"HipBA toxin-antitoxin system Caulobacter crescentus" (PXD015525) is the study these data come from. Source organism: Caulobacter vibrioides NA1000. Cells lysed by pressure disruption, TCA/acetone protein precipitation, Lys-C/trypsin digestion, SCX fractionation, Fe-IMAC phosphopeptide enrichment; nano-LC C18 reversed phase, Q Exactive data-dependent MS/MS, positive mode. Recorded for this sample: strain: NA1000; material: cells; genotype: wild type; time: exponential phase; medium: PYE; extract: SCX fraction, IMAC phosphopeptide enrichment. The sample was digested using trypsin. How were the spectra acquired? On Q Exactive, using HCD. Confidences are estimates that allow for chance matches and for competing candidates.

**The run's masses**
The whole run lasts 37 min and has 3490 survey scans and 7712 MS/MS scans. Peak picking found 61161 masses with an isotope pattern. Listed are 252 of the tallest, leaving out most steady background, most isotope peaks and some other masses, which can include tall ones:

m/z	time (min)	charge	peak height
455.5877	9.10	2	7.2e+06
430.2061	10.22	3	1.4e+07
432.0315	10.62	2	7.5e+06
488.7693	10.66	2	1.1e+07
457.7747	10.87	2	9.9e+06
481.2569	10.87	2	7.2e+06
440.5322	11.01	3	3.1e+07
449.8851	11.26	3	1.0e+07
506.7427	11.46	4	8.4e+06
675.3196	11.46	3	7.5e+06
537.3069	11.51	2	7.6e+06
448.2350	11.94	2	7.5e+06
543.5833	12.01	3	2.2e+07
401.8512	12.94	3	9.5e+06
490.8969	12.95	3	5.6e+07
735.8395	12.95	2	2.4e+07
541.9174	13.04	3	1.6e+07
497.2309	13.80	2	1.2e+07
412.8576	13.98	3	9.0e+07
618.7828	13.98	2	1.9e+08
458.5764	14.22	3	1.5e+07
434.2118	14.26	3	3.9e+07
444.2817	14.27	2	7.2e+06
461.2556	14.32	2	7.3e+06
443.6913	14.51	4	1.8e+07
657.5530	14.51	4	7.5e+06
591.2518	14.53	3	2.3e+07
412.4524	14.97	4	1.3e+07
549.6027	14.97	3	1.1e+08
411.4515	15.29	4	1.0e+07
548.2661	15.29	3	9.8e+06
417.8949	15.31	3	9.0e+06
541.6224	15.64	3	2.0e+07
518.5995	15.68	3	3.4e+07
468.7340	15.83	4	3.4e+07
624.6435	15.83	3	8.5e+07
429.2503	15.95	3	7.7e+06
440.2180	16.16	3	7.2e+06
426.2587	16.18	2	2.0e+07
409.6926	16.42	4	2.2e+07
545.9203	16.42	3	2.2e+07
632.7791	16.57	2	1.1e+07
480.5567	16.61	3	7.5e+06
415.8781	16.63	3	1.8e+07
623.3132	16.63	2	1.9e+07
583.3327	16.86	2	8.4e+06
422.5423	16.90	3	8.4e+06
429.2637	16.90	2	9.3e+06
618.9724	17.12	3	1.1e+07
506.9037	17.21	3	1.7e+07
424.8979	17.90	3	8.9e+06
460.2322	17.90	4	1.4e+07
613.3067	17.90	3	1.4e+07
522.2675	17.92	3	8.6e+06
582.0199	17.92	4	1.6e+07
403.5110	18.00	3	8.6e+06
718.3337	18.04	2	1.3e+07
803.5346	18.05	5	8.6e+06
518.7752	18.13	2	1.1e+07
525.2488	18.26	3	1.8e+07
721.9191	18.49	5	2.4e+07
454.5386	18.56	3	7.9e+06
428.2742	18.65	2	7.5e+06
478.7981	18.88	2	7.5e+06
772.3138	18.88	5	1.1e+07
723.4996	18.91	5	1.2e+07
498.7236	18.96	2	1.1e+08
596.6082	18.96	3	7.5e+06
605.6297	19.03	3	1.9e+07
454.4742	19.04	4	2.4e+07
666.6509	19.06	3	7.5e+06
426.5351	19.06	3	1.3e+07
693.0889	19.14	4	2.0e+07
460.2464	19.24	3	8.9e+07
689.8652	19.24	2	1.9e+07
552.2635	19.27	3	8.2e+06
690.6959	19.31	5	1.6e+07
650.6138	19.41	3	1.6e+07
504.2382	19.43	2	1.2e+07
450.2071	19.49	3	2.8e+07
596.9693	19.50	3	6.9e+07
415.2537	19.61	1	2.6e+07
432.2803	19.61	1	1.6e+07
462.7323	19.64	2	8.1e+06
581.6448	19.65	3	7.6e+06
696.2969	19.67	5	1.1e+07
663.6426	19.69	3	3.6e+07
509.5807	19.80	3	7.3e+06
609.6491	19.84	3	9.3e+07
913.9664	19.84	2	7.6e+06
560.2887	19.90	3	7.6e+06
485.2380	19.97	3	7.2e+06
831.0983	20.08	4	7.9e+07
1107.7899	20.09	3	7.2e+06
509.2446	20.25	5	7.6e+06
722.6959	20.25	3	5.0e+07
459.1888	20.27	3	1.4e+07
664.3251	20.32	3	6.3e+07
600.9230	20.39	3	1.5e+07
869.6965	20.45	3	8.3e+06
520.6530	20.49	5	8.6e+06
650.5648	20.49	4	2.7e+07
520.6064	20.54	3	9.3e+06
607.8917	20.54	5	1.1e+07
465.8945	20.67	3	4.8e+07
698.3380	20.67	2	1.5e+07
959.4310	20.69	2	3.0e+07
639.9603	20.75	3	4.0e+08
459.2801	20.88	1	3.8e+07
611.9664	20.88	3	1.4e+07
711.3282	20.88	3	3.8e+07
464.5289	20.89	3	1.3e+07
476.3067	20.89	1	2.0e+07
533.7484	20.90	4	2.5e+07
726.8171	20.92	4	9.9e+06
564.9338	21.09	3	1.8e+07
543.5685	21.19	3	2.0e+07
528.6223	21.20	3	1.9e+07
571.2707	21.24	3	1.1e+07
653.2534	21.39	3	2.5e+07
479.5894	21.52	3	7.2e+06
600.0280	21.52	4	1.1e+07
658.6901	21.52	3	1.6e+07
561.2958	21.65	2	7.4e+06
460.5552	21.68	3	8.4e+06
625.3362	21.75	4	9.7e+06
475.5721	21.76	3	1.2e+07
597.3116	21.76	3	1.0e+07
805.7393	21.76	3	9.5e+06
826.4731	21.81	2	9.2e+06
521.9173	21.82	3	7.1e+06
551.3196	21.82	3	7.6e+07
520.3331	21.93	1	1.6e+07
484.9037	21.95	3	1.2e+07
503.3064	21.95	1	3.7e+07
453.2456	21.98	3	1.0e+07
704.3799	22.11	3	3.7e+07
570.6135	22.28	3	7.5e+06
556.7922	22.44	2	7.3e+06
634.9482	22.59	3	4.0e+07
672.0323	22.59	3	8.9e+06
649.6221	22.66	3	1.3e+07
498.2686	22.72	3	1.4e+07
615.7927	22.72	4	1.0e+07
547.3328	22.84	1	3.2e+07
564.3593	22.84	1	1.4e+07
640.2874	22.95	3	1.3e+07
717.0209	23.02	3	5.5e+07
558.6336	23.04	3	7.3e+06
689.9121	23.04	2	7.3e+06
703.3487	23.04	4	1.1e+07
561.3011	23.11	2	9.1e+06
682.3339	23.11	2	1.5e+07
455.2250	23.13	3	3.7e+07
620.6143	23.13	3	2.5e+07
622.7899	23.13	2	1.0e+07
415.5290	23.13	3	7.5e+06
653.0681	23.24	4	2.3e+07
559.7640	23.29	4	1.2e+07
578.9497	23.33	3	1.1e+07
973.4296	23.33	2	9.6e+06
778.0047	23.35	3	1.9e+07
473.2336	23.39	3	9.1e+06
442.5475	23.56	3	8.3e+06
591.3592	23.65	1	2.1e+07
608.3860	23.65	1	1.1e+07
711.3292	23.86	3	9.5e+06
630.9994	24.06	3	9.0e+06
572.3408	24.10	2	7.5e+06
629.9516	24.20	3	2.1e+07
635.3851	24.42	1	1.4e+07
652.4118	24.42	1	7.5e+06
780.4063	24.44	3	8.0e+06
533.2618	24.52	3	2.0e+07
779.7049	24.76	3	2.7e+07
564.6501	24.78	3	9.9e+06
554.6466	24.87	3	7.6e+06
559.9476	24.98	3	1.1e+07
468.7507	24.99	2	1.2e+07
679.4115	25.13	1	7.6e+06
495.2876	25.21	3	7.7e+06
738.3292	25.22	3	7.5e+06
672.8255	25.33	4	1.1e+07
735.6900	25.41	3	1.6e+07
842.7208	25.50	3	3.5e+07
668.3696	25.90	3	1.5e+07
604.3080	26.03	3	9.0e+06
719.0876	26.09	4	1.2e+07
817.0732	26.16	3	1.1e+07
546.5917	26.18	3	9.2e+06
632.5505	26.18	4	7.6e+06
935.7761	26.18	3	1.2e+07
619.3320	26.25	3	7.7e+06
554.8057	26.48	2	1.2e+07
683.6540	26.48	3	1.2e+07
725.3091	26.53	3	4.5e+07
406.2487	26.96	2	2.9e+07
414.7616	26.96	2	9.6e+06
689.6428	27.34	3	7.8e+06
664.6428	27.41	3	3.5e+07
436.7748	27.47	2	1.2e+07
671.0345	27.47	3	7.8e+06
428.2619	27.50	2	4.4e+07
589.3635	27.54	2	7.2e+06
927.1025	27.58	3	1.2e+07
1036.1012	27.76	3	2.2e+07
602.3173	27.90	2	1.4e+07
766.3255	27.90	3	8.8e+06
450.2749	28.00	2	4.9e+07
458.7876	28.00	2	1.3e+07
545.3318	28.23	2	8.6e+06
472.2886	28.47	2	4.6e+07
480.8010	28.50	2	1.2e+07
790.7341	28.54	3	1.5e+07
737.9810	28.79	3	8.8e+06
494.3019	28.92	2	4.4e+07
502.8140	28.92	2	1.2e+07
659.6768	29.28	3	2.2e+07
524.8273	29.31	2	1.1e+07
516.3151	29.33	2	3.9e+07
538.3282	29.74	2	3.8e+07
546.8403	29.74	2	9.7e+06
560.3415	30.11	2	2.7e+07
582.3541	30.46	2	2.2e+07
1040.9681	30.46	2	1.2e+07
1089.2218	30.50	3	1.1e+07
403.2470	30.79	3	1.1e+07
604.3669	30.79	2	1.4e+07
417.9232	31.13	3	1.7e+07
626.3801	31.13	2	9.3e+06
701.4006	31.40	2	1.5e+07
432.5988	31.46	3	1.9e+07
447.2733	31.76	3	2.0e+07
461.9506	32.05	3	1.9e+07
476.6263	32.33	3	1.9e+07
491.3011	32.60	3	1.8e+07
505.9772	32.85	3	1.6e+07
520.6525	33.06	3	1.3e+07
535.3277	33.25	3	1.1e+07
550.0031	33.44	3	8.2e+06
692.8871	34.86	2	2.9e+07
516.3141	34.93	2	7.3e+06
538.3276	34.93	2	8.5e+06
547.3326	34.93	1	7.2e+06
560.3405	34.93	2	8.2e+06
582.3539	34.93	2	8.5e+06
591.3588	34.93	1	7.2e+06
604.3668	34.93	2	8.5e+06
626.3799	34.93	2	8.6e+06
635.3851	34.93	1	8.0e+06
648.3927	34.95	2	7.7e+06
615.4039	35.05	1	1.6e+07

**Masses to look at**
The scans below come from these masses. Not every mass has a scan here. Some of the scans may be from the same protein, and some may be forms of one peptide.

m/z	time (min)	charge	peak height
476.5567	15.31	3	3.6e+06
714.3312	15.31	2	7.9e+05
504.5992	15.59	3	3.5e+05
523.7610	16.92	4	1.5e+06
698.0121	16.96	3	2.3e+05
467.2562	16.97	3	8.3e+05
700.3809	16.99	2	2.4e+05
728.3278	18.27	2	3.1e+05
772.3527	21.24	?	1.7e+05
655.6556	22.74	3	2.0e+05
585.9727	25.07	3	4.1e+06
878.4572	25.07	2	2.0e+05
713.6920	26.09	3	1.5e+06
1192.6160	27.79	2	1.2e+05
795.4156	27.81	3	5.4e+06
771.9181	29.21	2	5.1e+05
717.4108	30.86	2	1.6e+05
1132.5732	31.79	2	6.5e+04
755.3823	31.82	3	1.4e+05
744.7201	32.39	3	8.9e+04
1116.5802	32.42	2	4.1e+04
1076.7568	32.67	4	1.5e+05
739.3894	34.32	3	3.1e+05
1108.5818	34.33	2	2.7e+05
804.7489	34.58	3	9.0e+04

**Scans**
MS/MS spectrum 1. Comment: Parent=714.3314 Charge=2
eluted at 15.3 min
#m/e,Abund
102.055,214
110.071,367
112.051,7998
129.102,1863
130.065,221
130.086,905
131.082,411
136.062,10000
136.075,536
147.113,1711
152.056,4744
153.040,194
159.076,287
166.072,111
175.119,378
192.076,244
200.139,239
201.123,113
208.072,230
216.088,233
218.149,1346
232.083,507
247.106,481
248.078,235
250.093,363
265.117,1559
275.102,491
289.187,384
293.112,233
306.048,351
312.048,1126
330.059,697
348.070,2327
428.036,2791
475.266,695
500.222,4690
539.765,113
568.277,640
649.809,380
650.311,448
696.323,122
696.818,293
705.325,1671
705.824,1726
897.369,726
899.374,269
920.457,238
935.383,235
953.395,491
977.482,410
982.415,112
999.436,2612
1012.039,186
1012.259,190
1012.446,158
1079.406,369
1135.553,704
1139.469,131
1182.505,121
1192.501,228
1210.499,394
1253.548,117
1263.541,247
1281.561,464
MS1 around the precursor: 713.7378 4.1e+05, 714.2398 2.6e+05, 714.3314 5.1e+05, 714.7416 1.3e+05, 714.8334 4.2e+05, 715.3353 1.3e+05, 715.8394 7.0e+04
Peptide call: EYGTGSSRDWAAK
Posterior probability: 99%
Next best: -
Fragment matches:
129.10	y1-H2O
705.82	prec-NH3²⁺
147.11	y1
705.33	prec-H2O²⁺
265.12	a2
218.15	y2
130.09	y1-NH3
1135.55	y11
475.27	y4
568.28	y11²⁺
136.08	imm(Y)
275.10	b2-H2O
953.40	b9
1281.56	b12
650.31	y12²⁺ M+1
977.48	y9
1210.50	b11
289.19	y3
649.81	y12²⁺
1263.54	b12-H2O
200.14	y2-H2O
920.46	y8
935.38	b9-H2O
293.11	b2
1192.50	b11-H2O
102.06	a1
1139.47	b10
1253.55	a12
201.12	y2-NH3
539.77	y10²⁺

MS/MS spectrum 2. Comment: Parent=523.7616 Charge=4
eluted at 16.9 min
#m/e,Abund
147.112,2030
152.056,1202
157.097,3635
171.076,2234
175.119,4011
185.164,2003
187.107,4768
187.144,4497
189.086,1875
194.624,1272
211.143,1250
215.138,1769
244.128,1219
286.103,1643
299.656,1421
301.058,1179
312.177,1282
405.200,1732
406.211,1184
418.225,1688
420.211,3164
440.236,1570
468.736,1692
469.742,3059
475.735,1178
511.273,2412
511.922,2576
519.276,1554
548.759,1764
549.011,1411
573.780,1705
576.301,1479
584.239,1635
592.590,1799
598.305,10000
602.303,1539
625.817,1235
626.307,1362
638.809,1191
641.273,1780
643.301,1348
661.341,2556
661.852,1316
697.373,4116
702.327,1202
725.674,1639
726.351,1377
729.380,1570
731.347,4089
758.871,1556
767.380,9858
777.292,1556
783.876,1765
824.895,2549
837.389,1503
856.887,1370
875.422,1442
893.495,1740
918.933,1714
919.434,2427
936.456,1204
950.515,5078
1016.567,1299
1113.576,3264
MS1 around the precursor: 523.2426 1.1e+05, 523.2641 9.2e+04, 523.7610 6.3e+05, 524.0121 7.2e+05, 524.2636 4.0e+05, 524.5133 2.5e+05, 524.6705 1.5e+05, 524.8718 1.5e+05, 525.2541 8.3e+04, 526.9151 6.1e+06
Peptide call: VGVSTDPDAHYGPVVSAQHR
Posterior probability: 99%
Next best: -
Fragment matches:
598.31	y5
767.38	y14²⁺
950.52	y9
187.11	internal VS
697.37	y6
175.12	y1
157.10	b2
1113.58	y10
511.92	y14³⁺
661.34	y12²⁺
824.90	y15²⁺
919.43	y17²⁺ M+1
511.27	y4
171.08	internal ST-H2O
189.09	internal ST
893.50	y8
918.93	y17²⁺
440.24	y3
758.87	y14-NH3²⁺
875.42	y16²⁺
299.66	y5²⁺
312.18	y2
625.82	y11²⁺
244.13	internal GVS

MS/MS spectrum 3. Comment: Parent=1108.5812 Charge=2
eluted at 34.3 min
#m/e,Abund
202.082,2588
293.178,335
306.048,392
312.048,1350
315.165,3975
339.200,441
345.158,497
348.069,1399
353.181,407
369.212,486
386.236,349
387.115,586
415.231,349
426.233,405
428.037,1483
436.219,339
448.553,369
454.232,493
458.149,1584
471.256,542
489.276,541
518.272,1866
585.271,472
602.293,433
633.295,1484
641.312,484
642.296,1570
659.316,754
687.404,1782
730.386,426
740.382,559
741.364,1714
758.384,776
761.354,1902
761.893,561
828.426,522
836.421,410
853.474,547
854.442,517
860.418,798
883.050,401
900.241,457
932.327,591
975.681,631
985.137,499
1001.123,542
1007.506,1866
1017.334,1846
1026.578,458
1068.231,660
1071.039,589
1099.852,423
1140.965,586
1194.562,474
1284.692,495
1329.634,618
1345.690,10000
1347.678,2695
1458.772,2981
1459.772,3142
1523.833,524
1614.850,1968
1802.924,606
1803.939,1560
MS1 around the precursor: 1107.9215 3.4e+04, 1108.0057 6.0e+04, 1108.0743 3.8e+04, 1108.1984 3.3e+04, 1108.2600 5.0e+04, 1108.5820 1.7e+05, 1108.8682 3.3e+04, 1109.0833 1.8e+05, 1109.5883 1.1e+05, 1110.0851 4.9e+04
Peptide call: SNLVGMGVLPLQFVQDGWQK
Posterior probability: 99%
Next best: -
Fragment matches:
1345.69	y11
315.17	b3
1459.77	y12 M+1
1458.77	y12
202.08	b2
1614.85	y14
761.35	y6
518.27	y4
1007.51	y8
741.36	b8-NH3
642.30	b7-NH3
633.30	y5
860.42	y7
758.38	b8
659.32	b7
1802.92	y16
740.38	b8-H2O
471.26	b5
854.44	b9-NH3
345.16	internal VGMG
454.23	b5-NH3
641.31	b7-H2O
585.27	b6-NH3
339.20	internal PLQ
602.29	b6
730.39	a8

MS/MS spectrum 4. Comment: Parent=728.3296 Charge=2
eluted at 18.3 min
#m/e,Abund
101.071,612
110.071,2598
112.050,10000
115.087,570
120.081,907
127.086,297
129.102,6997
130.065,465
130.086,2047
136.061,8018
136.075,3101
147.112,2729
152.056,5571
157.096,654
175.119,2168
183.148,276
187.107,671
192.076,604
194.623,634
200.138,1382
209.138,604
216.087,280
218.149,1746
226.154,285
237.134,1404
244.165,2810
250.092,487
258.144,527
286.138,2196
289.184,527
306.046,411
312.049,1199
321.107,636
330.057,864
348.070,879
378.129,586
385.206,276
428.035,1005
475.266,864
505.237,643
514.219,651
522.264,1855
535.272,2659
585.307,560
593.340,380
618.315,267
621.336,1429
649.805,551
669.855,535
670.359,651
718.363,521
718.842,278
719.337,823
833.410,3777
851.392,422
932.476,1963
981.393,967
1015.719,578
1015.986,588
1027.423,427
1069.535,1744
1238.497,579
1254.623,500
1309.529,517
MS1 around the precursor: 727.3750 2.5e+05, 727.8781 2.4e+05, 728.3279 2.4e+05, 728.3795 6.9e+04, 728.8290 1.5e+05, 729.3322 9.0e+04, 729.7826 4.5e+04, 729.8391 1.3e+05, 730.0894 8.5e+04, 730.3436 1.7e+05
Relative to scan 1, this peptide measures about 28.00 Da heavier. Shared peaks include scan 1's y1, y2, y3, y4 and y12²⁺. Moved by the same mass: scan 1's b2 to 321.11, b9 to 981.39, b11 to 1238.50, b12 to 1309.53.
Peptide call: [Formyl]-EYGTGSSRDWAAK
Posterior probability: 90%
Next best: -
Fragment matches:
129.10	y1-H2O
833.41	y7
136.08	imm(Y)
147.11	y1
130.09	y1-NH3
218.15	y2
200.14	y2-H2O
981.39	b9
475.27	y4
321.11	b2
378.13	b3
1238.50	b11
649.81	y12²⁺
289.18	y3
1309.53	b12

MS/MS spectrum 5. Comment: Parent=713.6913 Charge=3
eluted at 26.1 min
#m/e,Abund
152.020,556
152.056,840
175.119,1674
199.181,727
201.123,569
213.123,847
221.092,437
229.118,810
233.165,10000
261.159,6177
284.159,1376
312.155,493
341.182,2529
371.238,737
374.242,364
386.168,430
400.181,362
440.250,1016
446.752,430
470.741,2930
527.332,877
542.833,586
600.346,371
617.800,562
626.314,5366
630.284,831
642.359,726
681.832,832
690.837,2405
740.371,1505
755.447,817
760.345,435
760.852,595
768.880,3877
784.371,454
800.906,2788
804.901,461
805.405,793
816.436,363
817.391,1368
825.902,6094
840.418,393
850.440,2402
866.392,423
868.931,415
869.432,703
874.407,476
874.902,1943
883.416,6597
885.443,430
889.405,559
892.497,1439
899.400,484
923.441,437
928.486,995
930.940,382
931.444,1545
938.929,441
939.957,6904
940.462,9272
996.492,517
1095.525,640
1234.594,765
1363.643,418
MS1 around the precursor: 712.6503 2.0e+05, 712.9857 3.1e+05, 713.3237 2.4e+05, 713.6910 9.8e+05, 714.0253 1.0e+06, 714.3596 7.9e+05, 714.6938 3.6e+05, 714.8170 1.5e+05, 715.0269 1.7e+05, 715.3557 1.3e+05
Peptide call: FLIDNGVEPVDFNGYGARR
Posterior probability: 99%
Next best: -
Fragment matches:
233.17	a2
940.46	y17²⁺ M+1
939.96	y17²⁺
883.42	y16²⁺
261.16	b2
825.90	y15²⁺
626.31	y11²⁺
768.88	y14²⁺
470.74	y8²⁺
690.84	y12²⁺
874.90	y16-NH3²⁺
175.12	y1
931.44	y17-NH3²⁺
740.37	y13²⁺
817.39	y15-NH3²⁺
681.83	y12-H2O²⁺
630.28	internal PVDFNG
229.12	internal ID
1234.59	y11-NH3
201.12	internal ID-CO
617.80	y11-NH3²⁺
996.49	y18²⁺
312.16	internal PVD
874.41	y16-H2O²⁺
221.09	internal GY
923.44	y8-NH3
386.17	internal DNGV
1363.64	y12-NH3
374.24	b3
400.18	internal IDNG

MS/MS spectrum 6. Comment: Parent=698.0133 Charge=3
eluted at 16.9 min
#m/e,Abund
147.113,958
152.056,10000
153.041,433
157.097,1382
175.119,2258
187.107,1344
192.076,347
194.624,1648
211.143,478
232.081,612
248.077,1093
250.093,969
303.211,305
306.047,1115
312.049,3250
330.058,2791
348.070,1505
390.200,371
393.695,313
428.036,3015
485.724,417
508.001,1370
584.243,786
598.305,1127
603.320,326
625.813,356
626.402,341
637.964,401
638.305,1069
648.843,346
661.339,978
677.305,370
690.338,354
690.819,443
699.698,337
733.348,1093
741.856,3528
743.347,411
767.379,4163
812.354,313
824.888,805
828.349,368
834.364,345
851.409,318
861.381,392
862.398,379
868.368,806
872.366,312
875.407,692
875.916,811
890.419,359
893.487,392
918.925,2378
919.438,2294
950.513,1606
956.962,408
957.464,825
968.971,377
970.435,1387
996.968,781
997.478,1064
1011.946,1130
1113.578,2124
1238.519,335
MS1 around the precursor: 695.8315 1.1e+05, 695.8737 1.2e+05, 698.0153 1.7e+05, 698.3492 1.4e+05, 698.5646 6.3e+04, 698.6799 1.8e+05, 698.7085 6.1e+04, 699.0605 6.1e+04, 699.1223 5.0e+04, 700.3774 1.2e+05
Same neutral mass as scan 2, at another charge and at about the same time. Recurring here: scan 2's y9, y10, y11²⁺, y12²⁺, y14²⁺, y15²⁺, y16²⁺ and y17²⁺.
Peptide call: VGVSTDPDAHYGPVVSAQHR
Posterior probability: 99%
Next best: -
Fragment matches:
767.38	y14²⁺
918.93	y17²⁺
175.12	y1
1113.58	y10
950.51	y9
157.10	b2
598.31	y5
638.31	b7-H2O
997.48	y19²⁺ M+1
661.34	y12²⁺
875.92	y16²⁺ M+1
824.89	y15²⁺
584.24	internal PDAHY
996.97	y19²⁺
875.41	y16²⁺
893.49	y8
625.81	y11²⁺

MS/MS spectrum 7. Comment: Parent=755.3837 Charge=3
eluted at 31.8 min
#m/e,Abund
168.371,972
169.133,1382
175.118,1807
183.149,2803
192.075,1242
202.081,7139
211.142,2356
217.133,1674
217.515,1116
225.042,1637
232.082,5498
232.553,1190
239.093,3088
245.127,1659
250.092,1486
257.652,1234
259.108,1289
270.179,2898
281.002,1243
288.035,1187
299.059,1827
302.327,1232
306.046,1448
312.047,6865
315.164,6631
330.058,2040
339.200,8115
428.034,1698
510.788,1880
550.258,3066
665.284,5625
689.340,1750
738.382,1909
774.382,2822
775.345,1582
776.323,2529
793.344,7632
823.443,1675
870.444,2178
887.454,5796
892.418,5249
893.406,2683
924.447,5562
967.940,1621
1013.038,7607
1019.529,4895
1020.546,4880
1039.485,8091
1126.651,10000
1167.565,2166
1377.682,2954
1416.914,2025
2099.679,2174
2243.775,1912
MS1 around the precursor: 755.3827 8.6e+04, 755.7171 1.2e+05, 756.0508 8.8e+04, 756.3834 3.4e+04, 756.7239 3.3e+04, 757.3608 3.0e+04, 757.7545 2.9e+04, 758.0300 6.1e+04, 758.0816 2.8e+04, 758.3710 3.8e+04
Peptide call: SNLVGM[Oxidation]GVLPLQFVQDGW[Dioxidation]QK
Posterior probability: 85%
Next best: -
Fragment matches:
339.20	internal PLQ
1039.49	y8
793.34	y6
202.08	b2
315.16	b3
887.45	b9
665.28	y5
892.42	y7
550.26	y4
1377.68	y11
270.18	internal LVG
774.38	b8
776.32	y6-NH3
870.44	b9-NH3
1167.57	y9
689.34	y11²⁺
775.35	y6-H2O

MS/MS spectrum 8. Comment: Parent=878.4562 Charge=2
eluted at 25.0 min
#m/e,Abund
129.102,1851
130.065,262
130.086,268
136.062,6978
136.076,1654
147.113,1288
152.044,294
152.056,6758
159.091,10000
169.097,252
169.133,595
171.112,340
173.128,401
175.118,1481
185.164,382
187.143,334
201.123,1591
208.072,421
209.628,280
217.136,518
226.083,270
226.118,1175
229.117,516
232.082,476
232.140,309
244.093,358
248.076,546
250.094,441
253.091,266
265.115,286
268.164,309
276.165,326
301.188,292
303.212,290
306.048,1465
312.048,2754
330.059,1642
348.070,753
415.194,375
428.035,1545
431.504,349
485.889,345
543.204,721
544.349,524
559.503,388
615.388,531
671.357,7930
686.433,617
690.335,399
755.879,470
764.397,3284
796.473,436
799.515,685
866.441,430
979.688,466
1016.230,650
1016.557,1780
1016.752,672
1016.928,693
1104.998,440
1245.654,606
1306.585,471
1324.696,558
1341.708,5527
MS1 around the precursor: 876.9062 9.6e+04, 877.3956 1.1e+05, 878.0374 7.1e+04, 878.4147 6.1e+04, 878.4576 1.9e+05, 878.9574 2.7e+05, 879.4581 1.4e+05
Peptide call: DIWPSNEDIAALQRK
Posterior probability: 99%
Next best: -
Fragment matches:
159.09	imm(W)
671.36	y12²⁺
1341.71	y12
764.40	y13²⁺
129.10	y1-H2O
201.12	a2
147.11	y1
543.20	internal PSNED
799.52	y7
686.43	y6
1324.70	y12-NH3
615.39	y5
544.35	y4
229.12	b2
755.88	y13-NH3²⁺
415.19	b3
244.09	internal NE
303.21	y2
226.08	internal NE-H2O
130.09	y1-NH3

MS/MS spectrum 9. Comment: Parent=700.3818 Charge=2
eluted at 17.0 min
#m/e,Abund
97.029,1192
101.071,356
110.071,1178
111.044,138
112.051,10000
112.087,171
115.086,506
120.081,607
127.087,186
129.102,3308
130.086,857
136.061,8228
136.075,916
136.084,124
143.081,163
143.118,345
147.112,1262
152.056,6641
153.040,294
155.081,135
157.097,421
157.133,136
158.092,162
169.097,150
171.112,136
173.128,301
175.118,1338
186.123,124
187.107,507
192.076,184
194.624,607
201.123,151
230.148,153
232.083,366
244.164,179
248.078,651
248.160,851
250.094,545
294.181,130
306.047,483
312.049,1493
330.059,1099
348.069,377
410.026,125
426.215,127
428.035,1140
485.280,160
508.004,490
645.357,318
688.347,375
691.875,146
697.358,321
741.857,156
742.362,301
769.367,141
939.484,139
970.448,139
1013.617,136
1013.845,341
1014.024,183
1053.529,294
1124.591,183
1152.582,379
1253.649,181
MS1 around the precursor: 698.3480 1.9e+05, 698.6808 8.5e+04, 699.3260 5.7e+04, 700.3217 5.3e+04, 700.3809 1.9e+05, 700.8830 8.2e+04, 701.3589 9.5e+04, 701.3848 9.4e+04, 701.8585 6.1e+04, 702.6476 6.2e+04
Peptide call: NRITPDIEGGVTK
Posterior probability: 90%
Next best: -
Fragment matches:
129.10	y1-H2O
147.11	y1
130.09	y1-NH3
248.16	y2
1152.58	b11
697.36	b6
1053.53	b10
1253.65	b12
112.09	imm(R-NH3)
485.28	b4
230.15	y2-H2O
939.48	b8

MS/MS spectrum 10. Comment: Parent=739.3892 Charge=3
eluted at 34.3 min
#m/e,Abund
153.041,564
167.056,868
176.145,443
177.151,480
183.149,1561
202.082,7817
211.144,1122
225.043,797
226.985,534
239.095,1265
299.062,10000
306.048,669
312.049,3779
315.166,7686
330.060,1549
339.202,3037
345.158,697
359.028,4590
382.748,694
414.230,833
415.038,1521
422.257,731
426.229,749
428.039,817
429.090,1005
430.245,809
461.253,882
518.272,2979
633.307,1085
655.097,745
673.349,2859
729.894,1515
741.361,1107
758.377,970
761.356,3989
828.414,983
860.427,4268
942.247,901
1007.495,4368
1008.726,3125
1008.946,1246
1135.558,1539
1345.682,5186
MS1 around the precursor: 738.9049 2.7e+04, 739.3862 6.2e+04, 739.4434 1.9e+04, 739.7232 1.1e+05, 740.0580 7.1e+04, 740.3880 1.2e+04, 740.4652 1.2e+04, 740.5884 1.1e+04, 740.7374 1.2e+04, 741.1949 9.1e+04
The same neutral mass as scan 3, at another charge and at about the same time. Recurring here: that scan's b3, b8, y4, y5, y6, y7, y8 and y11.
Peptide call: SNLVGMGVLPLQFVQDGWQK
Posterior probability: 99%
Next best: -
Fragment matches:
202.08	b2
315.17	b3
1345.68	y11
1007.50	y8
860.43	y7
761.36	y6
339.20	internal PLQ
518.27	y4
673.35	y11²⁺
183.15	internal LP-CO
1135.56	y9
729.89	y12²⁺
211.14	internal LP
741.36	b8-NH3
633.31	y5
758.38	b8
461.25	y3
414.23	b4
345.16	internal VGMG

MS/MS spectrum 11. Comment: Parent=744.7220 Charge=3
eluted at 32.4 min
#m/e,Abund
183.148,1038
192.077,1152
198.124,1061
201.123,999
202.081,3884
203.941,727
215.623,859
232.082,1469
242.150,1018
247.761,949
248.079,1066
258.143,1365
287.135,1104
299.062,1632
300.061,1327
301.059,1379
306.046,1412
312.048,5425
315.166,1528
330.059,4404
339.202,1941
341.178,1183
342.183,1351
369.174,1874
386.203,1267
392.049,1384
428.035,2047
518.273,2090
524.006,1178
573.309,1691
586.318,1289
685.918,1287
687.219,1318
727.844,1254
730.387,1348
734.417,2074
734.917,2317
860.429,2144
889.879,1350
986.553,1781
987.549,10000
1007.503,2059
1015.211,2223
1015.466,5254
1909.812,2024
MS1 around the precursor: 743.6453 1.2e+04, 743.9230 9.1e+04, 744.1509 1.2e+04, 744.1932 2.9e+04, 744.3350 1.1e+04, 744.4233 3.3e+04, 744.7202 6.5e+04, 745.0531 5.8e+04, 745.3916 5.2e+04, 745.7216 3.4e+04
Against scan 3, the neutral mass is about 16.00 Da heavier. Recurring here: scan 3's b2, b3, y4, y7 and y8.
Peptide call: SNLVGM[Oxidation]GVLPLQFVQDGWQK
Posterior probability: 90%
Next best: -
Fragment matches:
202.08	b2
860.43	y7
518.27	y4
1007.50	y8
315.17	b3
258.14	y2-NH3

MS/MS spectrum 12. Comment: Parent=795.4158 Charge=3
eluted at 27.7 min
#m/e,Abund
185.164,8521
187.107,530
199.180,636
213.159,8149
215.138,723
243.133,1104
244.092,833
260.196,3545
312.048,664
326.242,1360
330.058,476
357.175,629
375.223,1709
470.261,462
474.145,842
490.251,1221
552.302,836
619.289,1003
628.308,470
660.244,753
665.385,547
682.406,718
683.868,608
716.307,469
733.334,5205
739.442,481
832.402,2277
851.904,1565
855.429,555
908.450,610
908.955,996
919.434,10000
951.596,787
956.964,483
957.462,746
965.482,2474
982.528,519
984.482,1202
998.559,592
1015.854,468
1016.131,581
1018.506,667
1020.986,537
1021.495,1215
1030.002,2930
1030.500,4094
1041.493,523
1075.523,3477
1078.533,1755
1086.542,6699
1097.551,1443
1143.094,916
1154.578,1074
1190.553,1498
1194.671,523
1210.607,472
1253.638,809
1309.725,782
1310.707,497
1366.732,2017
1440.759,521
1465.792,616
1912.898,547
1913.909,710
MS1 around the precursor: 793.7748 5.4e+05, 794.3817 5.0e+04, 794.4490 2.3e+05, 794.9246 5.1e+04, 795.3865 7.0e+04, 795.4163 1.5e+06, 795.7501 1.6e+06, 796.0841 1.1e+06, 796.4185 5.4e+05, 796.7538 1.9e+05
Peptide call: VLLENLLRNEDGVSVNEDDLK
Posterior probability: 99%
Next best: -
Fragment matches:
919.43	y8
185.16	a2
213.16	b2
1086.54	y19²⁺
733.33	y6
1030.50	y18²⁺ M+1
260.20	y2
1075.52	y10
1030.00	y18²⁺
965.48	y17²⁺
832.40	y7
1366.73	b12
375.22	y3
851.90	y15²⁺
1190.55	y11
326.24	b3
490.25	y4
1021.50	y18-NH3²⁺
243.13	internal LE
619.29	y5
908.96	y16²⁺ M+1
1143.09	y20²⁺
474.15	internal NEDD
552.30	b5-NH3
244.09	internal EN
951.60	b8
1309.73	b11
957.46	y17-NH3²⁺ M+1
215.14	internal LE-CO
682.41	b6
1913.91	y17-NH3 M+1
1018.51	y9
357.18	internal LEN
1465.79	b13
908.45	y16²⁺
683.87	b12²⁺
1912.90	y17-NH3
665.39	b6-NH3
1020.99	y18-H2O²⁺
187.11	internal VS
1194.67	b10
956.96	y17-NH3²⁺
716.31	y6-NH3
470.26	internal LLEN

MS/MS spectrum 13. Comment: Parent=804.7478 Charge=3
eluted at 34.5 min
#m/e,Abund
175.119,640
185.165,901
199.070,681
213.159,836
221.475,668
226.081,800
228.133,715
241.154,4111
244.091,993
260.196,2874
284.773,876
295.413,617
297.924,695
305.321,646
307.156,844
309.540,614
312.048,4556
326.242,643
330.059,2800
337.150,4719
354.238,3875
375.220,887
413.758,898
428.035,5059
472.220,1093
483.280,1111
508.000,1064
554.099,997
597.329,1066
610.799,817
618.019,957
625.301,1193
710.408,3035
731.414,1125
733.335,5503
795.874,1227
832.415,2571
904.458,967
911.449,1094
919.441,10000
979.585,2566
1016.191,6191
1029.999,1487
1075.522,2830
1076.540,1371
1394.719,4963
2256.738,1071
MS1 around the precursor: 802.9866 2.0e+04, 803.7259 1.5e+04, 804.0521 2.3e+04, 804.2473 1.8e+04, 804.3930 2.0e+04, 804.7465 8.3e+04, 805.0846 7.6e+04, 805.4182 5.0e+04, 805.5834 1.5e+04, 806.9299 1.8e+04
Compared with scan 12, the neutral mass is about 28.00 Da heavier. Shared peaks include that scan's y2, y3, y6, y8, y10 and y18²⁺. Moved by the same mass: scan 12's b2 to 241.15, b3 to 354.24, b6 to 710.41, b8 to 979.59, b12 to 1394.72.
Peptide call: [Formyl]-VLLENLLRNEDGVSVNEDDLK
Posterior probability: 90%
Next best: -
Fragment matches:
919.44	y8
733.34	y6
1394.72	b12
241.15	b2
354.24	b3
710.41	b6
260.20	y2
1075.52	y10
979.59	b8
1030.00	y18²⁺
483.28	b4
597.33	b5
244.09	internal EN
375.22	y3
213.16	a2
226.08	internal EN-H2O
228.13	internal NL
326.24	a3

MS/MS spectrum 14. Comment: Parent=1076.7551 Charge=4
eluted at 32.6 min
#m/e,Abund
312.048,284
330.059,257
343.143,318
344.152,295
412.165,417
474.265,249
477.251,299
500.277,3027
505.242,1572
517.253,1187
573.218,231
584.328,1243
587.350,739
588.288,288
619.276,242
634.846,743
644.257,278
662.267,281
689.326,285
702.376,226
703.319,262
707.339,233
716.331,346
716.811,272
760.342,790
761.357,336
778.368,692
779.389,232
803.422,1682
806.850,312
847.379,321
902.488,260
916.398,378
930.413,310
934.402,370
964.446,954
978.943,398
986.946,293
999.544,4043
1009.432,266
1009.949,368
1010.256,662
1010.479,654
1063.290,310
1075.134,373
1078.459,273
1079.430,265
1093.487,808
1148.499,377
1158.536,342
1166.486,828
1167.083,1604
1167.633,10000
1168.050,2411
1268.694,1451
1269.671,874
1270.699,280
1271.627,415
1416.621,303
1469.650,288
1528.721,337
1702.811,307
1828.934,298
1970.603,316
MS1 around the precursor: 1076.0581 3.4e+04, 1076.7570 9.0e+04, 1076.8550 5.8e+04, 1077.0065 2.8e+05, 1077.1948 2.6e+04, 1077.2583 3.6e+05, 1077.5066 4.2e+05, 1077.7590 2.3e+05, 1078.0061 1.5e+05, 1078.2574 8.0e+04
Peptide call: VTGGQTYAWEADSTYVQNPPYFPNMSMTPAPVTDIVEAR
Posterior probability: 90%
Next best: -
Fragment matches:
1167.63	y11
999.54	y9
500.28	y9²⁺
803.42	y7
1167.08	y21²⁺
505.24	internal YVQN
1268.69	y12
584.33	y11²⁺
964.45	b9
1093.49	b10
634.85	y12²⁺
587.35	y5
778.37	b8
1158.54	y21-NH3²⁺
761.36	b8-NH3
343.14	internal PNM
344.15	internal TGGQ
689.33	b7-H2O
902.49	y8
474.27	y4
707.34	b7
702.38	y6

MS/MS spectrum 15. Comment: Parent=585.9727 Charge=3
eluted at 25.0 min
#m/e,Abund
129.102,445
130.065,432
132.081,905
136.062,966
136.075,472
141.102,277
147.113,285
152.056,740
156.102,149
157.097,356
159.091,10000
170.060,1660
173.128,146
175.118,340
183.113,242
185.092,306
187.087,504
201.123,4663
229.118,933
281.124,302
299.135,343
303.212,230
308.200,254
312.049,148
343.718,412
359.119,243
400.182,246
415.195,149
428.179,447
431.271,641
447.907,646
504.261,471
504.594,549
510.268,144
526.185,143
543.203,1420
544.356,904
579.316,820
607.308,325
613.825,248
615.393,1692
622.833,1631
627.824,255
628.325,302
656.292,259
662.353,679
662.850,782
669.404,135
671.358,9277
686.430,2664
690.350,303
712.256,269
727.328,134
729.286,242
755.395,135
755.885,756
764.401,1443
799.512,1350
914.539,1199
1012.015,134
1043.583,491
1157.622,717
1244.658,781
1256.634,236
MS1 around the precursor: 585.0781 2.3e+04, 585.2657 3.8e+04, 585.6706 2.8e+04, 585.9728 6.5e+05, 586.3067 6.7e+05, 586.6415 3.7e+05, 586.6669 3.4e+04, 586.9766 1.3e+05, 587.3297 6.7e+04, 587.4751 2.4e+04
Same neutral mass as scan 8, at another charge and at about the same time. The peaks in common include scan 8's y1, y2, y4, y5, y6, y7, y12²⁺ and y13²⁺.
Peptide call: DIWPSNEDIAALQRK
Posterior probability: 99%
Next best: -
Fragment matches:
159.09	imm(W)
671.36	y12²⁺
201.12	a2
686.43	y6
615.39	y5
622.83	y11²⁺
764.40	y13²⁺
543.20	internal PSNED
799.51	y7
914.54	y8
229.12	b2
544.36	y4
579.32	y10²⁺
662.85	y12-NH3²⁺
1244.66	y11
755.89	y13-NH3²⁺
1157.62	y10
662.35	y12-H2O²⁺
447.91	y12³⁺
431.27	y3
1043.58	y9
428.18	internal PSNE
129.10	y1-H2O
343.72	y6²⁺
157.10	internal PS-CO
299.14	internal PSN
185.09	internal PS
281.12	internal PSN-H2O
147.11	y1
656.29	internal PSNEDI
308.20	y5²⁺
613.83	y11-H2O²⁺
359.12	internal NED
303.21	y2
415.20	b3
755.40	y13-H2O²⁺
669.40	y6-NH3

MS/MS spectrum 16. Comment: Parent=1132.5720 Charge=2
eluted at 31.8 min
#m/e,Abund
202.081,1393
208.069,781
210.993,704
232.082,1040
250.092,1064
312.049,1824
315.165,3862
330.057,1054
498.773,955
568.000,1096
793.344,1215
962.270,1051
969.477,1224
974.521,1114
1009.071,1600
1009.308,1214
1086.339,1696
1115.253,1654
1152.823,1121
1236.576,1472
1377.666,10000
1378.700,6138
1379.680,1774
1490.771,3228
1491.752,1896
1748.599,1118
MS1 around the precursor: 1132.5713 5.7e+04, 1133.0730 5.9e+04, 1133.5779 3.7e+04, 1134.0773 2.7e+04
Peptide call: SNLVGM[Oxidation]GVLPLQFVQDGW[Dioxidation]QK
Posterior probability: 35%
Next best: -
Fragment matches:
1377.67	y11
315.17	b3
1490.77	y12
202.08	b2
793.34	y6

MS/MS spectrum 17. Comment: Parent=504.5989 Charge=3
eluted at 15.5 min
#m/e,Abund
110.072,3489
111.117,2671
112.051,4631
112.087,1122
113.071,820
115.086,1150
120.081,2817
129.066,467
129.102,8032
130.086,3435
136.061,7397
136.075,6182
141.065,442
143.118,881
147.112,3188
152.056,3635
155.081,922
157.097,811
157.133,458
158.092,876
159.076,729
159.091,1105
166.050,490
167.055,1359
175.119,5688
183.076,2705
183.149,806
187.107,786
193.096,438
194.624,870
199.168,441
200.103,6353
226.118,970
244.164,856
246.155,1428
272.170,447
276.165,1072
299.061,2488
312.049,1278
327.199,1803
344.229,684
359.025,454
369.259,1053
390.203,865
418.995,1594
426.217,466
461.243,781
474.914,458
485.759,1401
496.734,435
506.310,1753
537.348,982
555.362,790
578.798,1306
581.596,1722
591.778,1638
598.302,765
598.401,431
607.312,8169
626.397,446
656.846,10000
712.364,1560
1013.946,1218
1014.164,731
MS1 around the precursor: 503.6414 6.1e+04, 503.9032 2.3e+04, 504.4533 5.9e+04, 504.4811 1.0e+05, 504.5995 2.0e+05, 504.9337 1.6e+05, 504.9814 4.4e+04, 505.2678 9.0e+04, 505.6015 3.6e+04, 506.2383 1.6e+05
Peptide call: AQVGWAQTNPQRR
Posterior probability: 90%
Next best: -
Fragment matches:
656.85	y11²⁺
607.31	y10²⁺
200.10	b2
175.12	y1
183.08	b2-NH3
712.36	y12-NH3²⁺
485.76	y8²⁺
578.80	y9²⁺
112.09	imm(R-NH3)
159.09	imm(W)
158.09	y1-NH3
598.30	y10-H2O²⁺

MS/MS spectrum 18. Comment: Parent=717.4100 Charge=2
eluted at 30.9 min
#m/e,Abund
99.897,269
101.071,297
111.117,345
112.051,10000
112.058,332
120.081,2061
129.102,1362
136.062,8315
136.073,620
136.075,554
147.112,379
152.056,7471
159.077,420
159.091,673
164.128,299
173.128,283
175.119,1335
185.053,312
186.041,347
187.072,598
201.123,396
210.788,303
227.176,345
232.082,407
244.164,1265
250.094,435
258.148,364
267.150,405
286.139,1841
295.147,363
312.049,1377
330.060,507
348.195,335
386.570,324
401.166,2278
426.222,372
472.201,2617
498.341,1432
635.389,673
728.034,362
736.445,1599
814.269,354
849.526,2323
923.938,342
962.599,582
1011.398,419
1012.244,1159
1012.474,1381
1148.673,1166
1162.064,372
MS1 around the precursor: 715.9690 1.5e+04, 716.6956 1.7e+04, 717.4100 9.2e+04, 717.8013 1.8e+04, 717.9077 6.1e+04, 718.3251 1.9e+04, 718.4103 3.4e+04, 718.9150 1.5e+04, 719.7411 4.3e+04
Peptide call: [Formyl]-SAVDAILTHPLIR
Posterior probability: 85%
Next best: -
Fragment matches:
472.20	b5
849.53	y7
401.17	b4
286.14	b3
736.45	y6
498.34	y4
175.12	y1
1148.67	y10
635.39	y5
187.07	b2
962.60	y8
159.08	a2
258.15	a3

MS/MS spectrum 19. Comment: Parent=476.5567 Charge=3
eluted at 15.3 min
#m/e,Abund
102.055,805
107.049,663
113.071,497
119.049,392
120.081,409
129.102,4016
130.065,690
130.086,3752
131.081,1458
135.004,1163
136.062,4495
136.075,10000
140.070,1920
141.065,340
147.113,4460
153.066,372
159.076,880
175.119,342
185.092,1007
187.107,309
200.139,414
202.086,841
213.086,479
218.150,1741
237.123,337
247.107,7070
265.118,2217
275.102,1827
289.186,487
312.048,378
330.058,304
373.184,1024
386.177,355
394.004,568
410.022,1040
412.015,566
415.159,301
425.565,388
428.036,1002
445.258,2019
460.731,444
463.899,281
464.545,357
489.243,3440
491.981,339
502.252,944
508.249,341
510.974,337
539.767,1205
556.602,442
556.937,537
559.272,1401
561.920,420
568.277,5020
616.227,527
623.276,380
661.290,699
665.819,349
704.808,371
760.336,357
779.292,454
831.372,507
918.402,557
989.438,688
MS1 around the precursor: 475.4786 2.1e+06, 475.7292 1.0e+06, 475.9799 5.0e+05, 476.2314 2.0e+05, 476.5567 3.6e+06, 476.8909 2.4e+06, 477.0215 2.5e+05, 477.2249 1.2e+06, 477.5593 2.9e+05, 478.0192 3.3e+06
The same neutral mass as scan 1, in a different charge state and at about the same time. The peaks in common include that scan's y1, y2, y3, y10²⁺ and y11²⁺.
Peptide call: EYGTGSSRDWAAK
Posterior probability: 99%
Next best: -
Fragment matches:
136.08	imm(Y)
568.28	y11²⁺
147.11	y1
129.10	y1-H2O
130.09	y1-NH3
489.24	y9²⁺
265.12	a2
275.10	b2-H2O
218.15	y2
131.08	internal GT-CO
559.27	y11-H2O²⁺
539.77	y10²⁺
159.08	internal GT
102.06	a1
289.19	y3
460.73	y8²⁺
200.14	y2-H2O
141.07	internal GT-H2O

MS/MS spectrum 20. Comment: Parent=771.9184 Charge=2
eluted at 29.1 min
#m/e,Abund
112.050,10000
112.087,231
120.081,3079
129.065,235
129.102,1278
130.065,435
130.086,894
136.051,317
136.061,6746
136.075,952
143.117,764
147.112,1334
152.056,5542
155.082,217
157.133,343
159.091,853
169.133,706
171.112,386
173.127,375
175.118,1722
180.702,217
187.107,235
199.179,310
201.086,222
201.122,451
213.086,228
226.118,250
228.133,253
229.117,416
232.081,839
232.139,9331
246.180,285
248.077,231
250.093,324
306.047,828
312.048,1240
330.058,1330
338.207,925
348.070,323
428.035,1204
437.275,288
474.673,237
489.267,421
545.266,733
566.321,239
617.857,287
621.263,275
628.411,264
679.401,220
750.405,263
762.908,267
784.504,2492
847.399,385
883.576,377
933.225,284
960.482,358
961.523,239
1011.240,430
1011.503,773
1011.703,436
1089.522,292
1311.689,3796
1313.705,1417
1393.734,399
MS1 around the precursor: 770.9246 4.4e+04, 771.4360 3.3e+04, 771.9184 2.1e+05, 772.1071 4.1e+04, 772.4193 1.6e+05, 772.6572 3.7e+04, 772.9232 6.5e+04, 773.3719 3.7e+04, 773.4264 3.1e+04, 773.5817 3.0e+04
Peptide call: [Gln->pyro-Glu]-QLIVELYRPTDGR
Posterior probability: 99%
Next best: -
Fragment matches:
232.14	y2
1311.69	b11
175.12	y1
136.08	imm(Y)
338.21	b3
545.27	y5
489.27	y8²⁺
847.40	y7-NH3
960.48	y8-NH3
1089.52	y9-NH3
437.28	b4
762.91	prec-H2O²⁺
566.32	b5
112.09	imm(R-NH3)
679.40	b6

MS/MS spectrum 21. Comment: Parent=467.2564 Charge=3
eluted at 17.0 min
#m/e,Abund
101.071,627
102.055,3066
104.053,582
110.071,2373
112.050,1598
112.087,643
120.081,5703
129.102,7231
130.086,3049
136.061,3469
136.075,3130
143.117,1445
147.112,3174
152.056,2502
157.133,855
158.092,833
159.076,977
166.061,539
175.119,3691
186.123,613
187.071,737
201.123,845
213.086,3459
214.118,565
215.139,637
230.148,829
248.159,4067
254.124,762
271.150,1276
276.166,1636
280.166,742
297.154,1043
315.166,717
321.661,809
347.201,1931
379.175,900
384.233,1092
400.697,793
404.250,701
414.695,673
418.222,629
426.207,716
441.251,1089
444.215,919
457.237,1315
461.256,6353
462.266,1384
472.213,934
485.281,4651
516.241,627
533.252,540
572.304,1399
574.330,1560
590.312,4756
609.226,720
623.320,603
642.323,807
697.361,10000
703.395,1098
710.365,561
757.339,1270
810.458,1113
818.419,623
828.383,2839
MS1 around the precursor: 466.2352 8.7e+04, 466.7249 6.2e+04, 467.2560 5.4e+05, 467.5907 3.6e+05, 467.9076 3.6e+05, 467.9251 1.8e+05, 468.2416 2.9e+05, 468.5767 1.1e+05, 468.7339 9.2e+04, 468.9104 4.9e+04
Same neutral mass as scan 9, at another charge and at about the same time. The peaks in common include that scan's b4, b6, y1 and y2.
Peptide call: NRITPDIEGGVTK
Posterior probability: 99%
Next best: -
Fragment matches:
697.36	b6
129.10	y1-H2O
461.26	prec-H2O³⁺
590.31	y6
485.28	b4
248.16	y2
147.11	y1
102.06	imm(E)
130.09	y1-NH3
572.30	y6-H2O
271.15	b2
703.40	y7
384.23	b3
230.15	y2-H2O
254.12	b2-NH3
315.17	internal GGVT
404.25	y4
112.09	imm(R-NH3)
818.42	y8
214.12	internal GGV

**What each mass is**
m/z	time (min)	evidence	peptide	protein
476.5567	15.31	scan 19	EYGTGSSRDWAAK	acnA
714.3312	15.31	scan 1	EYGTGSSRDWAAK	acnA
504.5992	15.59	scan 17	AQVGWAQTNPQRR	methylmalonate-semialdehyde dehydrogenase (CoA acylating) (A0A0H3CA89)
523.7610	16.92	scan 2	VGVSTDPDAHYGPVVSAQHR	methylmalonate-semialdehyde dehydrogenase (CoA acylating) (A0A0H3CA89)
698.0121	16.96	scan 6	VGVSTDPDAHYGPVVSAQHR	methylmalonate-semialdehyde dehydrogenase (CoA acylating) (A0A0H3CA89)
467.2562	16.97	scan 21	NRITPDIEGGVTK	acnA
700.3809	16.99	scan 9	NRITPDIEGGVTK	acnA
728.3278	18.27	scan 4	[Formyl]-EYGTGSSRDWAAK	acnA
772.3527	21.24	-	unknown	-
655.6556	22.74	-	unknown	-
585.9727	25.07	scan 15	DIWPSNEDIAALQRK	acnA
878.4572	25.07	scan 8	DIWPSNEDIAALQRK	acnA
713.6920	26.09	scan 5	FLIDNGVEPVDFNGYGARR	acnA
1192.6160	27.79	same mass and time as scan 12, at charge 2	VLLENLLRNEDGVSVNEDDLK	acnA
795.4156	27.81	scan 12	VLLENLLRNEDGVSVNEDDLK	acnA
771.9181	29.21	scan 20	[Gln->pyro-Glu]-QLIVELYRPTDGR	acnA
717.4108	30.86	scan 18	[Formyl]-SAVDAILTHPLIR	methylmalonate-semialdehyde dehydrogenase (CoA acylating) (A0A0H3CA89)
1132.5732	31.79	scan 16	SNLVGM[Oxidation]GVLPLQFVQDGW[Dioxidation]QK (only a guess)	acnA, if the peptide is right
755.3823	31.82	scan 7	SNLVGM[Oxidation]GVLPLQFVQDGW[Dioxidation]QK	acnA
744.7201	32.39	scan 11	SNLVGM[Oxidation]GVLPLQFVQDGWQK	acnA
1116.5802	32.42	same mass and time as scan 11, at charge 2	SNLVGM[Oxidation]GVLPLQFVQDGWQK	acnA
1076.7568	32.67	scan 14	VTGGQTYAWEADSTYVQNPPYFPNMSMTPAPVTDIVEAR	acnA
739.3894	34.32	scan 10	SNLVGMGVLPLQFVQDGWQK	acnA
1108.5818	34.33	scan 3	SNLVGMGVLPLQFVQDGWQK	acnA
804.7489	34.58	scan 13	[Formyl]-VLLENLLRNEDGVSVNEDDLK	acnA

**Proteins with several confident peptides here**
- Scans 1, 3, 4, 5, 7, 8, 9, 10, 11, 12, 13, 14, 15, 19, 20 and 21: 8 peptides of Aconitate hydratase (acnA, A0A0H3CE29). These scans cover residues 45-65, 587-601, 627-665, 694-712, 730-742, 773-785, 806-825 and 847-859 of its 895 residues. Scan 16 may belong here too.
- Scans 2, 6, 17 and 18: 3 peptides of methylmalonate-semialdehyde dehydrogenase (CoA acylating) (CCNA_02357, A0A0H3CA89). These scans cover residues 53-65, 207-219 and 311-330 of its 498 residues.